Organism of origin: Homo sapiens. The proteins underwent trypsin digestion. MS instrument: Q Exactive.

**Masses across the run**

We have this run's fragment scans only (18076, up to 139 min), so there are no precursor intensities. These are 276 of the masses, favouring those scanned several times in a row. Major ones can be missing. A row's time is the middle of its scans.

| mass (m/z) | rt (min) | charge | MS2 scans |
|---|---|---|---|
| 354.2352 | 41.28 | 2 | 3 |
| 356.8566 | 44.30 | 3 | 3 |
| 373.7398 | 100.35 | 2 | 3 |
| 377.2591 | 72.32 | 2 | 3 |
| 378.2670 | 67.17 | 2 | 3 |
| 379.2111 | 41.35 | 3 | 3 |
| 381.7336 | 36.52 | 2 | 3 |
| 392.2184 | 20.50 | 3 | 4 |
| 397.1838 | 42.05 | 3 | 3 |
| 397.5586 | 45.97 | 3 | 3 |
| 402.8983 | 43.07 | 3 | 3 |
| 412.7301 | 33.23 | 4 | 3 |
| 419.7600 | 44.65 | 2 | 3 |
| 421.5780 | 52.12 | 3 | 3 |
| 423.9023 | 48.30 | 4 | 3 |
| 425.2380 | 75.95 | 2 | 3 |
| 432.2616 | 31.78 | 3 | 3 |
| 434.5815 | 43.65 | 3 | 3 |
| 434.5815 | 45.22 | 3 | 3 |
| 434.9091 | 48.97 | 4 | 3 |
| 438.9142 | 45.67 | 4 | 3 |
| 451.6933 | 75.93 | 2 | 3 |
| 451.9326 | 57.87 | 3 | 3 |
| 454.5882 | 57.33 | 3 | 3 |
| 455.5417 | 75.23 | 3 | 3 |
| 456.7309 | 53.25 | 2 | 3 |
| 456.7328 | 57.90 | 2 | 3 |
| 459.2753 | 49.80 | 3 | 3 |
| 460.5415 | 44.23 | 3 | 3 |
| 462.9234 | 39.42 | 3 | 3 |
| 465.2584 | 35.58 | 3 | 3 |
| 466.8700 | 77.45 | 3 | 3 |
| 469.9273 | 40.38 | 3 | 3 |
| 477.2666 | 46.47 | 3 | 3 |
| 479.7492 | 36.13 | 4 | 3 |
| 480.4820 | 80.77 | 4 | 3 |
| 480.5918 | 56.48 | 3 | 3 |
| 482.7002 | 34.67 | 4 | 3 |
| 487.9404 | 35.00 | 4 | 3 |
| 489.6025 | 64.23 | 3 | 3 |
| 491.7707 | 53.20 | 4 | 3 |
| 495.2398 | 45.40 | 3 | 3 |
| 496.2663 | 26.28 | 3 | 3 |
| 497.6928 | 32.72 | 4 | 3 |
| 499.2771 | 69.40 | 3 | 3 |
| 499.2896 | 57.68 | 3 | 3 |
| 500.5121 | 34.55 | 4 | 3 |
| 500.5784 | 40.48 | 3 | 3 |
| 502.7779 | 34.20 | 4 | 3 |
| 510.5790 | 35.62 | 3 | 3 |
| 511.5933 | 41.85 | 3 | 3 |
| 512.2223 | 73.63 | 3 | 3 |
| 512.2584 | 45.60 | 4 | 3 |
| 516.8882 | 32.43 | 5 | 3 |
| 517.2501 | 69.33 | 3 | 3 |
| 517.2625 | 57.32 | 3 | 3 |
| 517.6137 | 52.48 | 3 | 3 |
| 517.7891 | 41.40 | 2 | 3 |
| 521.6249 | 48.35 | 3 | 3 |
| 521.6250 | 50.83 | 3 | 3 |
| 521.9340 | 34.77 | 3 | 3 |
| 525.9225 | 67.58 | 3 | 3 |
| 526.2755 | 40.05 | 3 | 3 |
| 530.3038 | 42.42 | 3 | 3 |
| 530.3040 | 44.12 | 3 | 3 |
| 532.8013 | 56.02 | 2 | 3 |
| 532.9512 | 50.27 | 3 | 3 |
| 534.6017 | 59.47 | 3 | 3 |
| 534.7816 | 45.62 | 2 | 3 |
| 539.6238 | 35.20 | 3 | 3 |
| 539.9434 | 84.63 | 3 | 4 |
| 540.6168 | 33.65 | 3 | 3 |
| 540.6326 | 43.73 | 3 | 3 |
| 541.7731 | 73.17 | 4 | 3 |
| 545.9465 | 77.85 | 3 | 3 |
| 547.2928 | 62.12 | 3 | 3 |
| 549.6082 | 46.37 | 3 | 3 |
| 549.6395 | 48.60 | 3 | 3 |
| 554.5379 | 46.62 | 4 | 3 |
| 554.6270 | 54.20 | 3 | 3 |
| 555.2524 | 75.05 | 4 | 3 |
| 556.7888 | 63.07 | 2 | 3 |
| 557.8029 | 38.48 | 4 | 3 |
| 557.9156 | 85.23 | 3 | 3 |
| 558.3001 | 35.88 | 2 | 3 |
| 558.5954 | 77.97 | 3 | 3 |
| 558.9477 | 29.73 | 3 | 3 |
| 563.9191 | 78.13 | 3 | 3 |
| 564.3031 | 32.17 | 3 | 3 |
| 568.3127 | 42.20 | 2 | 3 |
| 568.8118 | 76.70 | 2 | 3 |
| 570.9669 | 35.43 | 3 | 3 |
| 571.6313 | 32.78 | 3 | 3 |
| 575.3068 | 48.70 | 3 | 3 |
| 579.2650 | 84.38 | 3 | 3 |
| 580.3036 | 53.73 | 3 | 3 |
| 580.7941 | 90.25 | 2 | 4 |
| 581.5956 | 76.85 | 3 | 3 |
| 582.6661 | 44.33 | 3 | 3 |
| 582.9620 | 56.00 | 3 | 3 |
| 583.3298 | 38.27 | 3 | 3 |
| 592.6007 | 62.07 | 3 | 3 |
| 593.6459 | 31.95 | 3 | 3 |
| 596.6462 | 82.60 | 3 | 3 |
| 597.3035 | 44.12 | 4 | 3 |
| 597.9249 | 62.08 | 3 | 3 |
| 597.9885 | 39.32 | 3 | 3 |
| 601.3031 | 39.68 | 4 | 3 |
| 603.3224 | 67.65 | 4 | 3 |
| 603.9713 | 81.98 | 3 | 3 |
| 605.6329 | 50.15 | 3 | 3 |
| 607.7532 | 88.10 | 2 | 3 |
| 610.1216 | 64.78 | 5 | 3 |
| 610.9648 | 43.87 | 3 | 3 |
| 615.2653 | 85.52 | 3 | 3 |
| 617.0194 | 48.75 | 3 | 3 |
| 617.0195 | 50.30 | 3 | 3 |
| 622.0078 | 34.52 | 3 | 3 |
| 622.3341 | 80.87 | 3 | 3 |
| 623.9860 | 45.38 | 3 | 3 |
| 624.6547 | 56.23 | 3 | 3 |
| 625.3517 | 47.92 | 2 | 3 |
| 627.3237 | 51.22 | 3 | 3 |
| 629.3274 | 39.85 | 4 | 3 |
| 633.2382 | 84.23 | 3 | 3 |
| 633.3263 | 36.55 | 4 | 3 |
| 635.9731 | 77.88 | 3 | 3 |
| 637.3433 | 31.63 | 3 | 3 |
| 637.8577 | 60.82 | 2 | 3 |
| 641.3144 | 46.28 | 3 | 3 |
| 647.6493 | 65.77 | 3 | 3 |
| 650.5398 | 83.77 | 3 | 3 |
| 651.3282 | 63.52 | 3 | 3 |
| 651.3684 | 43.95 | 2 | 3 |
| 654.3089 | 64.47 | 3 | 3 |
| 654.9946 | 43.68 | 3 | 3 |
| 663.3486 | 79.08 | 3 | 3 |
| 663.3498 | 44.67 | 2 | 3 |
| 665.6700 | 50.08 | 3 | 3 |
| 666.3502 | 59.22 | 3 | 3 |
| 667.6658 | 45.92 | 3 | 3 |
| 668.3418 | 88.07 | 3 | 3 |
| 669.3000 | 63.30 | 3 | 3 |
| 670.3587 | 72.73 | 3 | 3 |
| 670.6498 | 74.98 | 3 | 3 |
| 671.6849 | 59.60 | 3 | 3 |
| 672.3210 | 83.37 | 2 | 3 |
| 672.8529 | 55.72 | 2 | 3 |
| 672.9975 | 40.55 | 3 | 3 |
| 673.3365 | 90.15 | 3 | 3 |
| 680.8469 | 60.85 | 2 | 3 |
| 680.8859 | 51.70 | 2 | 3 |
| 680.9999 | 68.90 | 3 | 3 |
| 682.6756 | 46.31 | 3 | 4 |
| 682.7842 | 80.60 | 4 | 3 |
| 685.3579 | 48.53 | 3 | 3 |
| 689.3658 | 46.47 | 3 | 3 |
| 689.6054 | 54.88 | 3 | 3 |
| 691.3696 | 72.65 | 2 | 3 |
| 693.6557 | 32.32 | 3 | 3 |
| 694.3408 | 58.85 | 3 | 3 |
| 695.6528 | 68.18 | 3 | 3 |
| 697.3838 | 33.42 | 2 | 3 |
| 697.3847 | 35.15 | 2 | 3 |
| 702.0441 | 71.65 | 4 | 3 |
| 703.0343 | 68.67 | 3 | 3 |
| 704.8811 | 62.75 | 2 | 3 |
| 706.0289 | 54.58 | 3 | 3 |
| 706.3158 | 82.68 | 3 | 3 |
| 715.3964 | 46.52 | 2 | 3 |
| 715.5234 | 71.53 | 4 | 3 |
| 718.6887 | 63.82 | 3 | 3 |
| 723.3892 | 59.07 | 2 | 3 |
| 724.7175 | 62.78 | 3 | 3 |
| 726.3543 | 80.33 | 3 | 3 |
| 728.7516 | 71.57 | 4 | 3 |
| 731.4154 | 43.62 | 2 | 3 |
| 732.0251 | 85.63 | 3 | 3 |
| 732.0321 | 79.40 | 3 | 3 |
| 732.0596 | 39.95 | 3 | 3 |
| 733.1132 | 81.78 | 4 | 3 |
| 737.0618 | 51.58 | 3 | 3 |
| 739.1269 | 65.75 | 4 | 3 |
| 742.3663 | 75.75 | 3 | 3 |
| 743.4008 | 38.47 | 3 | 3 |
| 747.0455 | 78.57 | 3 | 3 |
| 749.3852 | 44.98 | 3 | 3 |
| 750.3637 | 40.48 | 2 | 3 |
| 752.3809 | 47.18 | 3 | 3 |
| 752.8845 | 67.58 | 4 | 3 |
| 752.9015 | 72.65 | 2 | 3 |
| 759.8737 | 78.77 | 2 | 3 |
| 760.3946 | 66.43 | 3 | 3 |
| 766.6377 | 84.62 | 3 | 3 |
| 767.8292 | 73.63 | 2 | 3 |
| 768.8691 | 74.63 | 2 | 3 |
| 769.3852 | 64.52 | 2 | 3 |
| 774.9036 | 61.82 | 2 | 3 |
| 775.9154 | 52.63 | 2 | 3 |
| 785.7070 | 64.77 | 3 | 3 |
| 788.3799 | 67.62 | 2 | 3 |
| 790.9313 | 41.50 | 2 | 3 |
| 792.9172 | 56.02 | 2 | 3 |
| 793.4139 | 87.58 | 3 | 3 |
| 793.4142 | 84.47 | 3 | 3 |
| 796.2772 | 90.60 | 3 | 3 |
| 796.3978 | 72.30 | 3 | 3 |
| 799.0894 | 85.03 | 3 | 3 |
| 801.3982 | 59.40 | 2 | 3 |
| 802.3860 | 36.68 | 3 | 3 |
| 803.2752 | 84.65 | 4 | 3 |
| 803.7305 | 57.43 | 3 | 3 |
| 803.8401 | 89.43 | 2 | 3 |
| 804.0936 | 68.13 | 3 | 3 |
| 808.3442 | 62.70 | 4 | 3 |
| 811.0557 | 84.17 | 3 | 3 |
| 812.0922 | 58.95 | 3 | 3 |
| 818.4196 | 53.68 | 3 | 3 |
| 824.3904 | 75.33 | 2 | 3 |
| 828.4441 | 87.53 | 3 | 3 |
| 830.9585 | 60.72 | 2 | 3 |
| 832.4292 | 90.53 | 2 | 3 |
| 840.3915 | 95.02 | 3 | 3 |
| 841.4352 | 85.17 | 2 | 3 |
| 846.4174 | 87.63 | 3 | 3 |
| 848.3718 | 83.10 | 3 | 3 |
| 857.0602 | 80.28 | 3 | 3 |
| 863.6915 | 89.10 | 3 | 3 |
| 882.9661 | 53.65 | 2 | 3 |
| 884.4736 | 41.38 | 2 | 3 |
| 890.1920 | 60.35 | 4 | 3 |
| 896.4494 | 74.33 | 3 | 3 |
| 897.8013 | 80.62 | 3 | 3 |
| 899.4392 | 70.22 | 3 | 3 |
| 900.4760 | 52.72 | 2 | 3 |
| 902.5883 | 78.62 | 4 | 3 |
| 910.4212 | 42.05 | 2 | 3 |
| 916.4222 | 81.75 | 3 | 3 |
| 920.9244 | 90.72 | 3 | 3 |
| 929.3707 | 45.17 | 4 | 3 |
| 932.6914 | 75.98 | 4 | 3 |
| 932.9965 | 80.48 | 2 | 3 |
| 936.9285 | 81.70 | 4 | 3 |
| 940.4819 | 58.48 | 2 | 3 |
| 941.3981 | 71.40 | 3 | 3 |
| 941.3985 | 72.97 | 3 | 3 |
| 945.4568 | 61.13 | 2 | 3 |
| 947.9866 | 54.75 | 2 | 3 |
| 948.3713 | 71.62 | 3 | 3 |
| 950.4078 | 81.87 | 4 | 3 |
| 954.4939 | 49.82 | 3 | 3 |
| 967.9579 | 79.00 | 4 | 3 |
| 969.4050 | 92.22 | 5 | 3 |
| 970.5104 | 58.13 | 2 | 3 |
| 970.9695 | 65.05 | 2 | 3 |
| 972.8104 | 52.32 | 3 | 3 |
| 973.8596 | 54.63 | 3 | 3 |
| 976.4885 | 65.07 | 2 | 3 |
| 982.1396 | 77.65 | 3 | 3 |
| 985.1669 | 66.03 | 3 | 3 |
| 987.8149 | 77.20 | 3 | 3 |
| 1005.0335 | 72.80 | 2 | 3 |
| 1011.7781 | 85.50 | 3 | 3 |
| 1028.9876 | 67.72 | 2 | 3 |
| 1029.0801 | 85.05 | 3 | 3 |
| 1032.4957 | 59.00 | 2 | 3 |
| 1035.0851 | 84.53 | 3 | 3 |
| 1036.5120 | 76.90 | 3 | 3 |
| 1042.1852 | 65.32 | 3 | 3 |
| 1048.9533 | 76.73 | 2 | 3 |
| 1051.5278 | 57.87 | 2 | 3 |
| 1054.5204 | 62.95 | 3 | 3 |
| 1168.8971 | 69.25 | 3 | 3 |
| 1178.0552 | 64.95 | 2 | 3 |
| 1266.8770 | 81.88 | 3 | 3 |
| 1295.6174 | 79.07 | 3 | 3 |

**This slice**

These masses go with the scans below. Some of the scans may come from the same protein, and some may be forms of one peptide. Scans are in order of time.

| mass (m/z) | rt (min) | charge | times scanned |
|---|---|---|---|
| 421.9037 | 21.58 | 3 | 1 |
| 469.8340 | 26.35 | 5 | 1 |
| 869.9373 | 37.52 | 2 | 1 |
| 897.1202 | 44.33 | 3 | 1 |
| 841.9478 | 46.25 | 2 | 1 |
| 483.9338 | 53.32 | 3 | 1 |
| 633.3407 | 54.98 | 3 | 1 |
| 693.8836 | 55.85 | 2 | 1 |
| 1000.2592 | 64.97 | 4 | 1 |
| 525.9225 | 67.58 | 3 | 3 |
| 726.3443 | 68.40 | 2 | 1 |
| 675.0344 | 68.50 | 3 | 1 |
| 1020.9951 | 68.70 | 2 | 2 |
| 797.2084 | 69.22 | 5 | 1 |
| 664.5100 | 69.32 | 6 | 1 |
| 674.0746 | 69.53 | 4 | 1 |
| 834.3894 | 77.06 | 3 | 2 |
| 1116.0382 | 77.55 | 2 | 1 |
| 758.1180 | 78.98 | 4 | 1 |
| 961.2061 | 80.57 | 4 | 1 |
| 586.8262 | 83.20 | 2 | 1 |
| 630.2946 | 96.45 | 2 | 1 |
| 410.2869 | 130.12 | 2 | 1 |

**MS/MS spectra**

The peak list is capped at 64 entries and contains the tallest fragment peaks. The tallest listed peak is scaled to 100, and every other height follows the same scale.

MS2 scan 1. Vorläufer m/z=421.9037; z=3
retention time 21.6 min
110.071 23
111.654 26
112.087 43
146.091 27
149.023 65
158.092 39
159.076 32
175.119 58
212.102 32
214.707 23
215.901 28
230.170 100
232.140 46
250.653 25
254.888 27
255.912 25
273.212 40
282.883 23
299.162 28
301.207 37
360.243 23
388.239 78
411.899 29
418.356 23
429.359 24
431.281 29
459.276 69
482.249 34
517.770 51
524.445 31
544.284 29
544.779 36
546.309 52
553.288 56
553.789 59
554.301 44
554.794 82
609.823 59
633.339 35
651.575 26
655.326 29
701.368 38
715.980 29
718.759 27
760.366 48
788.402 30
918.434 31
First choice: no peptide assigned

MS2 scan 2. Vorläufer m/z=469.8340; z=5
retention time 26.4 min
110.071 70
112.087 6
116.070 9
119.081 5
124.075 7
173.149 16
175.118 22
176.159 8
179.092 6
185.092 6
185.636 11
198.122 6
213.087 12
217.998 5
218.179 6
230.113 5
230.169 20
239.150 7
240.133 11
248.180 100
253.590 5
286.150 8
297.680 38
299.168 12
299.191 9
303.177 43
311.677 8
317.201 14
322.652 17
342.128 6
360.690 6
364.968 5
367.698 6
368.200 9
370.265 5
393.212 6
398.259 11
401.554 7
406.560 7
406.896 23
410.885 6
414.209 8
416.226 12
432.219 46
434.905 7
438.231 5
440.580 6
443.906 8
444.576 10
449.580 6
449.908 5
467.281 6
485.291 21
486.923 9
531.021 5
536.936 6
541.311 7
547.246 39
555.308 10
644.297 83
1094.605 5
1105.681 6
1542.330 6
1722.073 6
First choice: [TMT6plex]-SVS[Phospho]HGSNHTQK[TMT6plex]PDEQR
How sure: 0.85
Other contenders: [TMT6plex]-S[Phospho]VSHGSNHTQK[TMT6plex]PDEQR (confidence 0.05); [TMT6plex]-SVSHGS[Phospho]NHTQK[TMT6plex]PDEQR (confidence 0.05)
Protein: Protein PRRC2C (PRRC2C, Q9Y520)
What each peak is (best match):
644.297 → y5
110.071 → Imm-H
432.219 → y3
303.177 → y2
547.246 → y4
175.118 → y1
485.291 → b3-H3PO4
230.169 → tag ion
322.652 → y5^2
317.201 → b1
213.087 → int(PD)
398.259 → b2-H2O
311.677 → b4-H3PO4^2
414.209 → y3-H2O
286.150 → y2-NH3
342.128 → int(PDE)
112.087 → Imm-R-NH3
185.092 → int(PD-CO)
230.113 → int(TQ)

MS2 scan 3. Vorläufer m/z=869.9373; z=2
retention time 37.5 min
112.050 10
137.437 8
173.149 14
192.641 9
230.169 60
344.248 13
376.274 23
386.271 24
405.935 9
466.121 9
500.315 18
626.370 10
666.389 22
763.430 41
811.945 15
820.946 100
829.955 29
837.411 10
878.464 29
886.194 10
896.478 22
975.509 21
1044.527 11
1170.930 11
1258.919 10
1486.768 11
First choice: [TMT6plex]-RNPS[Phospho]PDHSYK[TMT6plex]
How sure: 0.99
Protein: U2 small nuclear ribonucleoprotein auxiliary factor 35 kDa subunit-related protein 2 (ZRSR2, Q15696)
What each peak is:
820.946 → precursor-H3PO4^2
230.169 → tag ion
763.430 → y4
878.464 → y5
386.271 → b1
376.274 → y1
666.389 → b4-H3PO4
975.509 → y6
500.315 → b2
1044.527 → y7-H3PO4
626.370 → y3

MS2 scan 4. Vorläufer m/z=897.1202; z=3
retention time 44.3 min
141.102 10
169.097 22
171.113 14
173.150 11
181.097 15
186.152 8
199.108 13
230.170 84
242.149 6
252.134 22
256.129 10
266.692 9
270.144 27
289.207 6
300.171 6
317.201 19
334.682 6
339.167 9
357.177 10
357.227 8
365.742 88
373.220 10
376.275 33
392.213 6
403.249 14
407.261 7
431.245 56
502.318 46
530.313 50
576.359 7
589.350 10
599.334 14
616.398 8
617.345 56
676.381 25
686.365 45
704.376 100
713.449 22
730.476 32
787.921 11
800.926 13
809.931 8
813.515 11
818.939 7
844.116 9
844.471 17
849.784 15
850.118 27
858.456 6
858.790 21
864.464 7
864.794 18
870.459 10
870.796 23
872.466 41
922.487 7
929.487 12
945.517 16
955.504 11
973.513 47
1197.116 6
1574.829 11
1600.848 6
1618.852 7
First choice: [TMT6plex]-SNVSSPATPTASSSSSTT[Phospho]PTRK[TMT6plex]
How sure: 0.90
Protein: TP53-binding protein 1 (TP53BP1, Q12888)
What each peak is:
704.376 → b5
365.742 → y4^2
230.170 → tag ion
431.245 → b2
617.345 → b4
530.313 → b3
973.513 → b8
502.318 → a3
686.365 → b5-H2O
872.466 → b7
376.275 → y1
730.476 → y4
270.144 → int(PAT)
676.381 → a5
169.097 → int(PA)
252.134 → int(PAT-H2O)
713.449 → y4-NH3
317.201 → b1
864.794 → precursor-H3PO4^3 iso1
844.471 → a7
945.517 → a8
181.097 → int(TP-H2O)
599.334 → b4-H2O
403.249 → a2
171.113 → int(TP-CO)
199.108 → int(TP)
813.515 → y5-H3PO4
955.504 → b8-H2O
589.350 → a4
357.177 → int(SPAT)
141.102 → int(PA-CO)
256.129 → int(SPA)
266.692 → y2^2
809.931 → y14-H3PO4^2
357.227 → y4-NH3^2
616.398 → y3-NH3
864.464 → precursor-H3PO4^3
1618.852 → y14-H3PO4
407.261 → y5-H3PO4^2
289.207 → a1

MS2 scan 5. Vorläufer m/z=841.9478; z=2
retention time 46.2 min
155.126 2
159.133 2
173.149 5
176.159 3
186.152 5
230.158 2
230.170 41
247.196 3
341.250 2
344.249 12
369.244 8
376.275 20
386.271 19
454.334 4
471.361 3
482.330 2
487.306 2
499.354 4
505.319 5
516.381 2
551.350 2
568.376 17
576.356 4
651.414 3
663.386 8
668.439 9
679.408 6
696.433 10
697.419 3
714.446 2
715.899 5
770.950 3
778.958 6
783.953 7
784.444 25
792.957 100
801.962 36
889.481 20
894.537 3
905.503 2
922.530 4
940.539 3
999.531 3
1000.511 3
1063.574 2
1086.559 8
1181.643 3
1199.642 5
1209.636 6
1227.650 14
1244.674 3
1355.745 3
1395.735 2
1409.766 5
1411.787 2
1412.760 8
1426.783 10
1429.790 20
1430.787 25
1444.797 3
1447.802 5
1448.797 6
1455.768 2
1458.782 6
First choice: [TMT6plex]-RLS[Phospho]QPESAEK[TMT6plex]
How sure: 0.95
Protein: Apoptotic chromatin condensation inducer in the nucleus (ACIN1, Q9UKV3)
What each peak is:
792.957 → precursor-H3PO4^2
230.170 → tag ion
889.481 → y6
376.275 → y1
386.271 → b1
568.376 → b3-H3PO4
696.433 → b4-H3PO4
663.386 → y4
1086.559 → y8-H3PO4
1209.636 → b9-H3PO4
1199.642 → y9-H3PO4
505.319 → y2
576.356 → y3
922.530 → b6-H3PO4
499.354 → b2
471.361 → a2
999.531 → y7-H2O
1000.511 → y7-NH3
482.330 → b2-NH3
487.306 → y2-H2O

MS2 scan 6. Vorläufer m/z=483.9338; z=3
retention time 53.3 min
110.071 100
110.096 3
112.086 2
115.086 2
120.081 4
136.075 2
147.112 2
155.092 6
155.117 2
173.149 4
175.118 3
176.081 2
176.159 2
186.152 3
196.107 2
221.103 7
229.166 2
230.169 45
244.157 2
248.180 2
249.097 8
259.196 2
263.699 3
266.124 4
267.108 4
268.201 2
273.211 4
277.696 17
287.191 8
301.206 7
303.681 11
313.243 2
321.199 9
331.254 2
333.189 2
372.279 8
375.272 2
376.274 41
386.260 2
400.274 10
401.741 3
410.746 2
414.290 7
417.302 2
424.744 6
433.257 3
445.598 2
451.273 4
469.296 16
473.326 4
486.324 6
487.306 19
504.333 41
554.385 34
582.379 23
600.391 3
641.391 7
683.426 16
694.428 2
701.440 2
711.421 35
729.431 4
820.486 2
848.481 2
First choice: [TMT6plex]-GLS[Phospho]LEHQK[TMT6plex]
How sure: 0.98
Protein: Protein MTSS 2 (MTSS2, Q765P7)
What each peak is:
110.071 → Imm-H
230.169 → tag ion
504.333 → y2
376.274 → y1
711.421 → b5-H3PO4
582.379 → b4-H3PO4
487.306 → y2-NH3
469.296 → b3-H3PO4
400.274 → b2
321.199 → y3^2
249.097 → int(EH-H2O)
372.279 → a2
287.191 → b1
641.391 → y3
486.324 → y2-H2O
424.744 → b6-H3PO4^2
267.108 → int(EH)
266.124 → int(HQ)
451.273 → precursor-H3PO4^3
433.257 → y5-H2O^2
259.196 → a1
848.481 → b6-H3PO4
244.157 → y2-NH3^2

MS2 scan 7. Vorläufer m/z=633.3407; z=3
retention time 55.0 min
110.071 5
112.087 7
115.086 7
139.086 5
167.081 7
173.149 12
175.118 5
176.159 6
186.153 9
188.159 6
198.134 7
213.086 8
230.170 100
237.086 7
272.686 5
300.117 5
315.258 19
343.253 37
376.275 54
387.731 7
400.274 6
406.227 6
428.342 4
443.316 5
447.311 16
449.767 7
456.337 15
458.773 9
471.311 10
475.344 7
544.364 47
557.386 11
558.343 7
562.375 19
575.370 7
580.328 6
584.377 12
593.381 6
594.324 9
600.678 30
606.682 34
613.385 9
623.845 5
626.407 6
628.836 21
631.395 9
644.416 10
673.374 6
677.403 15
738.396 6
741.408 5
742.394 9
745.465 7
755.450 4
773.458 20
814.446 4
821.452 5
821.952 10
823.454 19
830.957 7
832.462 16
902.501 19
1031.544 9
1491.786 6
First choice: [TMT6plex]-LITSEEERS[Phospho]PAK[TMT6plex]
How sure: 0.99
Protein: TP53-binding protein 1 (TP53BP1, Q12888)
What each peak is:
230.170 → tag ion
376.275 → y1
544.364 → y3
343.253 → b1
600.678 → precursor-H3PO4^3
628.836 → b9-H3PO4^2
773.458 → b5
902.501 → b6
315.258 → a1
447.311 → y2
456.337 → b2
557.386 → b3
644.416 → b4
594.324 → b8^2
1031.544 → b7
613.385 → y4-H3PO4
112.087 → Imm-R-NH3
449.767 → y6-H3PO4^2
745.465 → a5
626.407 → b4-H2O
272.686 → y3^2
428.342 → a2
755.450 → b5-H2O

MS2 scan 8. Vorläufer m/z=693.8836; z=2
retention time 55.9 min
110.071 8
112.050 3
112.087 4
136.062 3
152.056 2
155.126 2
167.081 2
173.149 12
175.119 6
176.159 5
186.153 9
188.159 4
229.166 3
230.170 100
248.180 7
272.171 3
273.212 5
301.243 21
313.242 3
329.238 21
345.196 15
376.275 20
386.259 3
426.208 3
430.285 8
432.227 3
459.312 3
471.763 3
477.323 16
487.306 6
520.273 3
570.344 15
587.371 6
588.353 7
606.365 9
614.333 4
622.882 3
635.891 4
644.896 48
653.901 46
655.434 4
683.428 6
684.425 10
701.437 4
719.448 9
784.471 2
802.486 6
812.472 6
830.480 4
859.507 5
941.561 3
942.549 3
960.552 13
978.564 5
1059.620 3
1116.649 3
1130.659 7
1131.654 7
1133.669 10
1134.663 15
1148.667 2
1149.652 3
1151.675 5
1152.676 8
First choice: [TMT6plex]-VTGT[Phospho]LETK[TMT6plex]
How sure: 0.99
Protein: Non-selective voltage-gated ion channel VDAC2 (VDAC2, P45880)
What each peak is:
230.170 → tag ion
644.896 → precursor-H3PO4^2
329.238 → b1
301.243 → a1
376.275 → y1
477.323 → y2
570.344 → b4-H3PO4
960.552 → y7-H3PO4
719.448 → y4
606.365 → y3
430.285 → b2
588.353 → y3-H2O
802.486 → y5-H3PO4
683.428 → b5-H3PO4
812.472 → b6-H3PO4
487.306 → b3
859.507 → y6-H3PO4
701.437 → y4-H2O
459.312 → a3

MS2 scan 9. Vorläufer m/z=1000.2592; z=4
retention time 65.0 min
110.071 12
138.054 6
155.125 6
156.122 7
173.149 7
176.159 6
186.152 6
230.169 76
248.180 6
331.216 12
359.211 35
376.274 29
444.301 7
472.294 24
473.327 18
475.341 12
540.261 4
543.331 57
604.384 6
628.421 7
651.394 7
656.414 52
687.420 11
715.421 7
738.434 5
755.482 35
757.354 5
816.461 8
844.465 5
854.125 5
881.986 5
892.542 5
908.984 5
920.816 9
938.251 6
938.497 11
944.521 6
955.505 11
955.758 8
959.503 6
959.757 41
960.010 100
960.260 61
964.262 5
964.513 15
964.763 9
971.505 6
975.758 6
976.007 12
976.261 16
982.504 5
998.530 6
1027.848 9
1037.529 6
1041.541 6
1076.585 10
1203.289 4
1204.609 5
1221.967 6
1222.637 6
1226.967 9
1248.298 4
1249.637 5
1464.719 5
First choice: [TMT6plex]-EIAIVHS[Phospho]DAEK[TMT6plex]EQEEEEQK[TMT6plex]QEM[Oxidation]EVK[TMT6plex]
How sure: 0.90
Protein: Pinin (PNN, Q9H307)
What each peak is:
230.169 → tag ion
543.331 → b3
656.414 → b4
359.211 → b1
755.482 → b5
376.274 → y1
472.294 → b2
976.261 → precursor-H3PO4^4 iso2
475.341 → y2
331.216 → a1
976.007 → precursor-H3PO4^4 iso1
110.071 → Imm-H
687.420 → y4-CH4SO
1076.585 → b8-H3PO4
816.461 → y5-CH4SO
628.421 → a4
444.301 → a2
944.521 → y6-CH4SO
604.384 → y3
975.758 → precursor-H3PO4^4
881.986 → b12-H3PO4^2
892.542 → b6

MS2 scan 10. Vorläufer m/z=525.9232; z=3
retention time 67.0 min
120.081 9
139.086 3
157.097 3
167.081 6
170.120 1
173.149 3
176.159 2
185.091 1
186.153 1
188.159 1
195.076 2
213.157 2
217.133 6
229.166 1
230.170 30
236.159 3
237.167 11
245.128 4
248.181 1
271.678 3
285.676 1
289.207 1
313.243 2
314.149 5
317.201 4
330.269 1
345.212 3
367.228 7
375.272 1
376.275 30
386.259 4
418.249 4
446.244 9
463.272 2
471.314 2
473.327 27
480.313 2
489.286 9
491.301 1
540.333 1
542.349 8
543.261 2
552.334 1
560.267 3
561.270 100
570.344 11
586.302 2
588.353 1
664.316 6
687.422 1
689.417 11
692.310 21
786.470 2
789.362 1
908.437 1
First choice: [TMT6plex]-SEDMPFS[Phospho]PK[TMT6plex]
How sure: 0.99
Protein: TP53-binding protein 1 (TP53BP1, Q12888)
What each peak is:
561.270 → b3
230.170 → tag ion
376.275 → y1
473.327 → y2
692.310 → b4
689.417 → y4-H3PO4
237.167 → y2^2
446.244 → b2
120.081 → Imm-F
542.349 → y3-H3PO4
664.316 → a4
217.133 → int(PF-CO)
418.249 → a2
317.201 → b1
245.128 → int(PF)
271.678 → y3-H3PO4^2
345.212 → y4-H3PO4^2
786.470 → y5-H3PO4
543.261 → b3-H2O
289.207 → a1
789.362 → b5

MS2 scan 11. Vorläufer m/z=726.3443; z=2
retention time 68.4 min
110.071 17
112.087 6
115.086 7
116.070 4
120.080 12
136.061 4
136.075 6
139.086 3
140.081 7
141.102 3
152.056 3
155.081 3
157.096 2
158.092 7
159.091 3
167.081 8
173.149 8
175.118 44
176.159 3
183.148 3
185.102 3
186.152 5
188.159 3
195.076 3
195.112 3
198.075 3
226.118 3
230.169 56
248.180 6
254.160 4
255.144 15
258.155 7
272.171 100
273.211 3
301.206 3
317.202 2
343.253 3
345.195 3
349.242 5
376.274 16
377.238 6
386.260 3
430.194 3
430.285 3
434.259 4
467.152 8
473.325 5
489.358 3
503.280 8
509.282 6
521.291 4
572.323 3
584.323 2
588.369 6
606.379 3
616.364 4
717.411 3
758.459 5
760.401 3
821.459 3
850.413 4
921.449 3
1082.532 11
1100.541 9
First choice: [TMT6plex]-FGSLT[Phospho]YSDPR
How sure: 0.40
Other contenders: [TMT6plex]-FGS[Phospho]LTYSDPR (confidence 0.40); [TMT6plex]-FGSLTYS[Phospho]DPR (confidence 0.15)
Protein: GATOR2 complex protein WDR59 (WDR59, Q6PJI9)
What each peak is (best match):
272.171 → y2
230.169 → tag ion
175.118 → y1
255.144 → y2-NH3
120.080 → Imm-F
1082.532 → b8-H3PO4
503.280 → b3-H2O
158.092 → y1-NH3
377.238 → b1
112.087 → Imm-R-NH3
136.075 → Imm-Y
349.242 → a1
434.259 → b2
616.364 → b4-H2O
521.291 → b3
254.160 → y2-H2O
717.411 → b5-H3PO4

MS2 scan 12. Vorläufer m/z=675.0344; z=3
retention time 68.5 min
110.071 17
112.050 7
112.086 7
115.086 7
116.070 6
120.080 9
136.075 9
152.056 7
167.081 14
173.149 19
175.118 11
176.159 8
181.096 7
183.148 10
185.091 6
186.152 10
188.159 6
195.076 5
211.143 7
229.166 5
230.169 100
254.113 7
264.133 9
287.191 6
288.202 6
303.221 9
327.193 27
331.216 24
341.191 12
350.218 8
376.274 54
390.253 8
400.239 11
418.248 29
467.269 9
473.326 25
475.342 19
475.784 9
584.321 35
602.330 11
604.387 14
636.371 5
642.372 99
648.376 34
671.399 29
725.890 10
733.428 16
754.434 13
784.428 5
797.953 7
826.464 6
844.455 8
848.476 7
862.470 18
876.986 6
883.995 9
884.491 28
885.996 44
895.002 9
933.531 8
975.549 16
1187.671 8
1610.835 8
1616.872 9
First choice: [TMT6plex]-TSPS[Phospho]PIRIEEEVK[TMT6plex]
How sure: 0.99
Protein: Histone acetyltransferase KAT6B (KAT6B, Q8WYB5)
What each peak is:
230.169 → tag ion
642.372 → precursor-H3PO4^3
376.274 → y1
584.321 → b4-H3PO4
671.399 → y9^2
418.248 → b2
331.216 → b1
475.342 → y2
862.470 → y5
733.428 → y4
975.549 → y6
604.387 → y3
167.081 → int(SP-H2O)
754.434 → y11-H3PO4^2
400.239 → b2-H2O
183.148 → int(PI-CO)
725.890 → b11-H3PO4^2
303.221 → a1
475.784 → b7-H3PO4^2
844.455 → y5-H2O
390.253 → a2
112.086 → Imm-R-NH3
797.953 → y12-H3PO4^2
211.143 → int(PI)
185.091 → int(SP)

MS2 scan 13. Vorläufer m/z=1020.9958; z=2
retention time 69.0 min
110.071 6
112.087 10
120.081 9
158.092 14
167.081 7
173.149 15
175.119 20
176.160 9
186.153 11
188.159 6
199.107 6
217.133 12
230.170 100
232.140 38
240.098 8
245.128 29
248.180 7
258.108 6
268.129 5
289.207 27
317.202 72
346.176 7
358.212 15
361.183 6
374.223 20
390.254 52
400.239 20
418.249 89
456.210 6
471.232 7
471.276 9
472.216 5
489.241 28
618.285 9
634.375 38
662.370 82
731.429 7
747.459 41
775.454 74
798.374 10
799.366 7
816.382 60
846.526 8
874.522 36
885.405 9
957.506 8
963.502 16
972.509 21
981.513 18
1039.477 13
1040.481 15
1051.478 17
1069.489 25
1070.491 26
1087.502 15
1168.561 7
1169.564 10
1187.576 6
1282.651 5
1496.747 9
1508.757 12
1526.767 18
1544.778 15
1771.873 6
First choice: [TMT6plex]-STPFIVPSS[Phospho]PTEQEGR
How sure: 0.95
Other contenders: [TMT6plex]-STPFIVPS[Phospho]SPTEQEGR (confidence 0.05)
Protein: TP53-binding protein 1 (TP53BP1, Q12888)
What each peak is (best match):
230.170 → tag ion
418.249 → b2
662.370 → b4
775.454 → b5
317.202 → b1
816.382 → y7
390.254 → a2
747.459 → a5
634.375 → a4
232.140 → y2
874.522 → b6
245.128 → int(PF)
489.241 → y4
289.207 → a1
1070.491 → y10-H3PO4 iso1
1069.489 → y10-H3PO4
400.239 → b2-H2O
175.119 → y1
358.212 → int(PFI)
158.092 → y1-NH3
217.133 → int(PF-CO)
798.374 → y7-H2O
1169.564 → y11-H3PO4 iso1
112.087 → Imm-R-NH3
885.405 → y8-H3PO4
120.081 → Imm-F
618.285 → y5
846.526 → a6
240.098 → int(EQ-H2O)
346.176 → int(TPF)
1168.561 → y11-H3PO4
471.232 → y4-H2O
199.107 → int(TP)
361.183 → y3
456.210 → int(PTEQ)
258.108 → int(EQ)
472.216 → y4-NH3

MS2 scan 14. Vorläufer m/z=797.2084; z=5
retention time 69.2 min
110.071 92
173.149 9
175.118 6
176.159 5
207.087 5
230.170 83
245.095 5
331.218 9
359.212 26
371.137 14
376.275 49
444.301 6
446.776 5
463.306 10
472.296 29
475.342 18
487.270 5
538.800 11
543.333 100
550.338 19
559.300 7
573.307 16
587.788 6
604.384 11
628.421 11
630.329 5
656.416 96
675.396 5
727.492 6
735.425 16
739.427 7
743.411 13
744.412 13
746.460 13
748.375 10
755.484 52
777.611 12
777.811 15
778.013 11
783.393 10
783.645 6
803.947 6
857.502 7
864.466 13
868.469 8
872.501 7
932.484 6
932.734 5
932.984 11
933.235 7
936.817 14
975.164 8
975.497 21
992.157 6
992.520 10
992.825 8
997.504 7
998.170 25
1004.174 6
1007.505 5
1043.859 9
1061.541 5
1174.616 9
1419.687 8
Relative to scan 9, the neutral mass is about 16.00 Da lighter. Shared peaks include scan 9's b1, b2, b3, b4, b5, y1, y2 and y3.
First choice: [TMT6plex]-EIAIVHS[Phospho]DAEK[TMT6plex]EQEEEEQK[TMT6plex]QEMEVK[TMT6plex]
How sure: 0.99
Protein: Pinin (PNN, Q9H307)
What each peak is:
543.333 → b3
656.416 → b4
110.071 → Imm-H
230.170 → tag ion
755.484 → b5
376.275 → y1
472.296 → b2
359.212 → b1
975.497 → y6-NH3
475.342 → y2
735.425 → y4
777.811 → precursor-H3PO4^5 iso1
936.817 → y17^3
744.412 → int(EK[TMT6plex]EQ)
864.466 → y5
777.611 → precursor-H3PO4^5
604.384 → y3
932.984 → y11^2
538.800 → b8-H3PO4^2
628.421 → a4
778.013 → precursor-H3PO4^5 iso2
992.520 → y6
331.218 → a1
975.164 → y18^3
868.469 → y10^2
997.504 → y12^2
739.427 → y8^2
727.492 → a5
444.301 → a2
587.788 → b8^2
803.947 → y9^2
675.396 → y7^2
1061.541 → y13^2
446.776 → b6^2

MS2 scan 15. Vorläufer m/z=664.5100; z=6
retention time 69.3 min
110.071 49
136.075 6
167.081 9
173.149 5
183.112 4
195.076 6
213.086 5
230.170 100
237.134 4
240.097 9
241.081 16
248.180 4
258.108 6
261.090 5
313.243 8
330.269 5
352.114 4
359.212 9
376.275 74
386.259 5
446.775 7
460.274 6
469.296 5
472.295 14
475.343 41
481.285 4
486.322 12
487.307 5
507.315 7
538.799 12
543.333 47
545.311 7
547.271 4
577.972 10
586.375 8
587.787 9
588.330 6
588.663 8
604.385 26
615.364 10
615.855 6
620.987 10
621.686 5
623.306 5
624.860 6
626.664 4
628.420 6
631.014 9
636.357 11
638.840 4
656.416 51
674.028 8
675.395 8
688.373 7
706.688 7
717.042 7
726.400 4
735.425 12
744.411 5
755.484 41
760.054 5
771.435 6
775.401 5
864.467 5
Same neutral mass as scan 14, at another charge and at about the same time. Shared peaks include scan 14's b6^2, b8^2, y1, y2, y3, y4, y5 and y7^2.
First choice: [TMT6plex]-EIAIVHS[Phospho]DAEK[TMT6plex]EQEEEEQK[TMT6plex]QEMEVK[TMT6plex]
How sure: 0.99
Protein: Pinin (PNN, Q9H307)
What each peak is:
230.170 → tag ion
376.275 → y1
656.416 → b4
110.071 → Imm-H
543.333 → b3
755.484 → b5
475.343 → y2
604.385 → y3
472.295 → b2
486.322 → int(QK[TMT6plex])
735.425 → y4
538.799 → b8-H3PO4^2
620.987 → b12^3
577.972 → b11^3
615.364 → int(K[TMT6plex]EQ)
359.212 → b1
587.787 → b8^2
240.097 → int(EQ-H2O)
586.375 → y3-H2O
675.395 → y7^2
446.775 → b6^2
706.688 → b14^3
628.420 → a4
258.108 → int(EQ)
261.090 → int(EM)
864.467 → y5
623.306 → b9^2
744.411 → int(EK[TMT6plex]EQ)
469.296 → int(EK[TMT6plex]-H2O)
487.307 → int(EK[TMT6plex])
237.134 → int(VH)
481.285 → b7-H3PO4^2
638.840 → b10-H3PO4^2

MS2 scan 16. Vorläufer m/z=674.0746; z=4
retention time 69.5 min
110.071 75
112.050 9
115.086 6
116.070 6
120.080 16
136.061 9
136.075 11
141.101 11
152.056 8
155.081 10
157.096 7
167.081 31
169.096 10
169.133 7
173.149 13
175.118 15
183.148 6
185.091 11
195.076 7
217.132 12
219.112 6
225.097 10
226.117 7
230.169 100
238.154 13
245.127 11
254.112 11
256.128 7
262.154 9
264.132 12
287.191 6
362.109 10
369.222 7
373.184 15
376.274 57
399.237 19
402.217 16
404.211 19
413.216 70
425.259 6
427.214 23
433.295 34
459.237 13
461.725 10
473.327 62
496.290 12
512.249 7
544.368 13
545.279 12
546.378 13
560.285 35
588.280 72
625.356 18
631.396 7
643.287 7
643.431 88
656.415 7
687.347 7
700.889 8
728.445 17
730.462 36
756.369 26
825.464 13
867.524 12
First choice: [TMT6plex]-GDGEVS[Phospho]PSTEDAPFQHSPLGK[TMT6plex]
How sure: 0.98
Protein: Germinal-center associated nuclear protein (MCM3AP, O60318)
What each peak is:
230.169 → tag ion
643.431 → y4
110.071 → Imm-H
588.280 → b4
376.274 → y1
730.462 → y5
560.285 → a4
433.295 → y2
756.369 → b6-H3PO4
120.080 → Imm-F
402.217 → b2
373.184 → int(PFQ)
546.378 → y3
459.237 → b3
867.524 → y6
687.347 → b5
287.191 → b1
425.259 → y6-H2O^2

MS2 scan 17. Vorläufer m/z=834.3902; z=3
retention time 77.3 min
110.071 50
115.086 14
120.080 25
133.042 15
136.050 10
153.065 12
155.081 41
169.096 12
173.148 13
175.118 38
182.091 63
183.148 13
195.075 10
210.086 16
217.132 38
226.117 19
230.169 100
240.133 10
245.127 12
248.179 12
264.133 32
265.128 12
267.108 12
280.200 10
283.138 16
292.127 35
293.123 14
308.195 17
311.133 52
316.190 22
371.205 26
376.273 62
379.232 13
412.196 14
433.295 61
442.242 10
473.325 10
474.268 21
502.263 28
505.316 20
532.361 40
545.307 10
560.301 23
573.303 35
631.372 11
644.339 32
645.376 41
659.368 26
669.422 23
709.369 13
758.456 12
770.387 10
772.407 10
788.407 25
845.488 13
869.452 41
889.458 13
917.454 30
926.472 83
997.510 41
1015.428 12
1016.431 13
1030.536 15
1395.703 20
First choice: [Acetyl]-ST[Phospho]PPLAASGMAPGPFAGPQAQQAAR
How sure: 0.50
Other contenders: [Acetyl]-STPPLAAS[Phospho]GMAPGPFAGPQAQQAAR (confidence 0.20); [Acetyl]-S[Phospho]TPPLAASGMAPGPFAGPQAQQAAR (confidence 0.20)
Protein: Mediator of RNA polymerase II transcription subunit 30 (MED30, Q96HR3)
What each peak is (best match):
926.472 → y9
997.510 → y10
869.452 → y8
175.118 → y1
573.303 → y5
644.339 → y6
120.080 → Imm-F
1395.703 → y14
226.117 → int(APG)
308.195 → int(PPL)
283.138 → int(GPQ)
379.232 → int(PPLA)
772.407 → y7

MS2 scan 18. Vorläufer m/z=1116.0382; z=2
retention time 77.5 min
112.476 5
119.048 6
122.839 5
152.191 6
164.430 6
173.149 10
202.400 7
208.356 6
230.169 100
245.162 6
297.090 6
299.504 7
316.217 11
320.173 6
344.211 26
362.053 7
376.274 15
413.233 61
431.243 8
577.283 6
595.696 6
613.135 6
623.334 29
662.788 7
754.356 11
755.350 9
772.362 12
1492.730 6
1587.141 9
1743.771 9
First choice: [TMT6plex]-NSPEDLGLSLT[Phospho]GDSC[Carbamidomethyl]K[TMT6plex]
How sure: 0.45
Other contenders: [TMT6plex]-NSPEDLGLS[Phospho]LTGDSC[Carbamidomethyl]K[TMT6plex] (confidence 0.45); something unlisted (confidence 0.10)
Protein: TP53-binding protein 1 (TP53BP1, Q12888)
What each peak is (best match):
230.169 → tag ion
413.233 → b2-H2O
623.334 → y3
344.211 → b1
376.274 → y1
772.362 → b5
316.217 → a1
754.356 → b5-H2O
431.243 → b2

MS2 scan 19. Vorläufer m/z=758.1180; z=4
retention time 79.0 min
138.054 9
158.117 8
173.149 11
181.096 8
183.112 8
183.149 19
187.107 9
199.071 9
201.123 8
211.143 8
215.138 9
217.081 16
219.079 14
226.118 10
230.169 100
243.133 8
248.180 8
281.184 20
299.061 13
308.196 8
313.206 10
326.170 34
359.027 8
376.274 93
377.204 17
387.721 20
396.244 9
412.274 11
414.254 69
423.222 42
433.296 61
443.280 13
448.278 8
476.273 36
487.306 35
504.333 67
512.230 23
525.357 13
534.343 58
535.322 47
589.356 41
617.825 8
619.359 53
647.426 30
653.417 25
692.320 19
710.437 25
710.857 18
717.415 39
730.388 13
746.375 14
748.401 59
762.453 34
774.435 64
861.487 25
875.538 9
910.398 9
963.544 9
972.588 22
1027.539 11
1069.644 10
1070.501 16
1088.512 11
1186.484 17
First choice: [TMT6plex]-M[Oxidation]VIQGPSS[Phospho]PQGEAM[Oxidation]VTDVLEDQK[TMT6plex]
How sure: 0.70
Other contenders: [TMT6plex]-M[Oxidation]VIQGPS[Phospho]SPQGEAM[Oxidation]VTDVLEDQK[TMT6plex] (confidence 0.25)
Protein: TP53-binding protein 1 (TP53BP1, Q12888)
What each peak is (best match):
230.169 → tag ion
376.274 → y1
504.333 → y2
774.435 → b5
748.401 → y4
619.359 → y3
589.356 → b3
717.415 → b4
476.273 → b2
487.306 → y2-NH3
653.417 → b4-CH4SO
861.487 → y5
710.437 → b5-CH4SO
377.204 → b1
525.357 → b3-CH4SO
730.388 → y4-H2O
412.274 → b2-CH4SO
1027.539 → b8-H3PO4
448.278 → a2

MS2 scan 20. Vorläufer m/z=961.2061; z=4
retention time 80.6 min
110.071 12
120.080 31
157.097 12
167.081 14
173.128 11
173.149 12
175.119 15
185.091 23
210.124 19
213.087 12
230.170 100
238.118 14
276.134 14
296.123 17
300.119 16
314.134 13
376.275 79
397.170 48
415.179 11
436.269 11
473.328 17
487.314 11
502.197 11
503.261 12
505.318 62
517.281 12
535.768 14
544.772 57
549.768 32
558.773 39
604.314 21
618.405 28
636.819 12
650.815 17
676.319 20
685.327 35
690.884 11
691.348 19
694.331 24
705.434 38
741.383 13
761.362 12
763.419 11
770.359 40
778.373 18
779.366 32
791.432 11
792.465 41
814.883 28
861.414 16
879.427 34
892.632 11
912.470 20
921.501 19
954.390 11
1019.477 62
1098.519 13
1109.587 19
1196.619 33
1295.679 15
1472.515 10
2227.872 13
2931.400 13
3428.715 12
First choice: [TMT6plex]-ESASSSTAS[Phospho]PPSSSTAIFQPSETVSSTESSLEK[TMT6plex]
How sure: 0.90
Protein: Thyrotroph embryonic factor (TEF, Q10587)
What each peak is:
230.170 → tag ion
376.275 → y1
505.318 → y2
1019.477 → b9-H3PO4
792.465 → y5
705.434 → y4
879.427 → b7
1196.619 → y9
120.080 → Imm-F
618.405 → y3
604.314 → b4
691.348 → b5
1109.587 → y8
921.501 → y6
778.373 → b6
296.123 → int(PSE-H2O)
861.414 → b7-H2O
1295.679 → y10
314.134 → int(PSE)
517.281 → b3
415.179 → int(PSET)

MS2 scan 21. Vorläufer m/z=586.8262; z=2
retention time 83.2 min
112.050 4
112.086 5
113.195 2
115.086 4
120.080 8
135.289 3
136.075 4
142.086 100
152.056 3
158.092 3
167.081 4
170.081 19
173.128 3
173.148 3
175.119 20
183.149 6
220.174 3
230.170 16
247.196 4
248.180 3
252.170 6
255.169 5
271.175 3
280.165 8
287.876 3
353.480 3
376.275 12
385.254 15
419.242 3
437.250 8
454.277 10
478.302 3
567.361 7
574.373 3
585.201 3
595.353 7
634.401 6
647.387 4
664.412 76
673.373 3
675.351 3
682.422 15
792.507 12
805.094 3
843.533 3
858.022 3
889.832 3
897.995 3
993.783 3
First choice: no peptide assigned

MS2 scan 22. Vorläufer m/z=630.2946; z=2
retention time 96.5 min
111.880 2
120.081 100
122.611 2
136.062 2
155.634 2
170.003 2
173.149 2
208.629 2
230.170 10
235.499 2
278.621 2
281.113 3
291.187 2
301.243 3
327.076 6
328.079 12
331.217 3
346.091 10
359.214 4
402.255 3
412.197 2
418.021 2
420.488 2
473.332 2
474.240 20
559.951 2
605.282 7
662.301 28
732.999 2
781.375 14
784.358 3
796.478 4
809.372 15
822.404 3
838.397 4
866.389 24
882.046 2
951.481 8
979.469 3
First choice: [TMT6plex]-EDMGFGLFD
How sure: 0.99
Protein: Putative ribosomal protein uL10-like (RPLP0P6, Q8NHW5) (or a close relative)
What each peak is:
120.081 → Imm-F
662.301 → b4
866.389 → b6
474.240 → b2
809.372 → b5
781.375 → a5
230.170 → tag ion
951.481 → a7
605.282 → b3
359.214 → b1
838.397 → a6
281.113 → y2
979.469 → b7
331.217 → a1

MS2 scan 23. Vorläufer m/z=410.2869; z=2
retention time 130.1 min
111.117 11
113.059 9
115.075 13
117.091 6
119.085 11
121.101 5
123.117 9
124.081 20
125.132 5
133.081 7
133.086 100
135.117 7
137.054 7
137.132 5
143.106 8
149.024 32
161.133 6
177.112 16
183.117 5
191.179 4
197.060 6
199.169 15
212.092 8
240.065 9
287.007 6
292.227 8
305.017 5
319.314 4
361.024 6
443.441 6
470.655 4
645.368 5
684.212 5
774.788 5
First choice: none found

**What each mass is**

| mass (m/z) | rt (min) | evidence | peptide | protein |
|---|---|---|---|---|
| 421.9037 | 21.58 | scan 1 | unlabelled | - |
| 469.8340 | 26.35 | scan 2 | [TMT6plex]-SVS[Phospho]HGSNHTQK[TMT6plex]PDEQR (site uncertain) | PRRC2C |
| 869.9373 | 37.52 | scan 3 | [TMT6plex]-RNPS[Phospho]PDHSYK[TMT6plex] | ZRSR2 |
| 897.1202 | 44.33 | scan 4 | [TMT6plex]-SNVSSPATPTASSSSSTT[Phospho]PTRK[TMT6plex] | TP53BP1 |
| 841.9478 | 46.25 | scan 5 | [TMT6plex]-RLS[Phospho]QPESAEK[TMT6plex] | ACIN1 |
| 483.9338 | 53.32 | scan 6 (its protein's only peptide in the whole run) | [TMT6plex]-GLS[Phospho]LEHQK[TMT6plex] | MTSS2 (rests on one peptide) |
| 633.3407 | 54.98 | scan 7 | [TMT6plex]-LITSEEERS[Phospho]PAK[TMT6plex] | TP53BP1 |
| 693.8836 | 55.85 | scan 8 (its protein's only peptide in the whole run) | [TMT6plex]-VTGT[Phospho]LETK[TMT6plex] | VDAC2 (rests on one peptide) |
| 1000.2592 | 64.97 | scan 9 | [TMT6plex]-EIAIVHS[Phospho]DAEK[TMT6plex]EQEEEEQK[TMT6plex]QEM[Oxidation]EVK[TMT6plex] | PNN |
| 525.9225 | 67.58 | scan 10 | [TMT6plex]-SEDMPFS[Phospho]PK[TMT6plex] | TP53BP1 |
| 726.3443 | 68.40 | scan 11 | [TMT6plex]-FGSLT[Phospho]YSDPR (site uncertain) | WDR59 |
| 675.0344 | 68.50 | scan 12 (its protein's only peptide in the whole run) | [TMT6plex]-TSPS[Phospho]PIRIEEEVK[TMT6plex] | KAT6B (rests on one peptide) |
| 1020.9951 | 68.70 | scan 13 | [TMT6plex]-STPFIVPSS[Phospho]PTEQEGR (site uncertain) | TP53BP1 |
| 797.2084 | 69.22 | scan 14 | [TMT6plex]-EIAIVHS[Phospho]DAEK[TMT6plex]EQEEEEQK[TMT6plex]QEMEVK[TMT6plex] | PNN |
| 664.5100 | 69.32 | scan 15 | [TMT6plex]-EIAIVHS[Phospho]DAEK[TMT6plex]EQEEEEQK[TMT6plex]QEMEVK[TMT6plex] | PNN |
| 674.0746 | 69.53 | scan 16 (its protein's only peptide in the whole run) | [TMT6plex]-GDGEVS[Phospho]PSTEDAPFQHSPLGK[TMT6plex] | MCM3AP (rests on one peptide) |
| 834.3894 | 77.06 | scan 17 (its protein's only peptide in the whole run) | [Acetyl]-ST[Phospho]PPLAASGMAPGPFAGPQAQQAAR (site uncertain) | MED30 (rests on one peptide) |
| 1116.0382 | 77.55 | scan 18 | [TMT6plex]-NSPEDLGLSLT[Phospho]GDSC[Carbamidomethyl]K[TMT6plex] (site uncertain) | TP53BP1 |
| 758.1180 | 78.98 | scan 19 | [TMT6plex]-M[Oxidation]VIQGPSS[Phospho]PQGEAM[Oxidation]VTDVLEDQK[TMT6plex] (site uncertain) | TP53BP1 |
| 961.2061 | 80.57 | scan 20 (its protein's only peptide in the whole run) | [TMT6plex]-ESASSSTAS[Phospho]PPSSSTAIFQPSETVSSTESSLEK[TMT6plex] | TEF (rests on one peptide) |
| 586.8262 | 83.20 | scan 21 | unlabelled | - |
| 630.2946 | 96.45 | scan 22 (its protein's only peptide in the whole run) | [TMT6plex]-EDMGFGLFD | RPLP0P6 (or a close relative) (rests on one peptide) |
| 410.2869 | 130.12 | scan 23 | unlabelled | - |

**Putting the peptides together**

- Scans 4, 7, 10, 13, 18 and 19: 6 peptides of TP53-binding protein 1 (TP53BP1, Q12888). These scans cover residues 259-267, 372-387, 499-514, 1107-1129, 1631-1652 and 1670-1681 of its 1972 residues.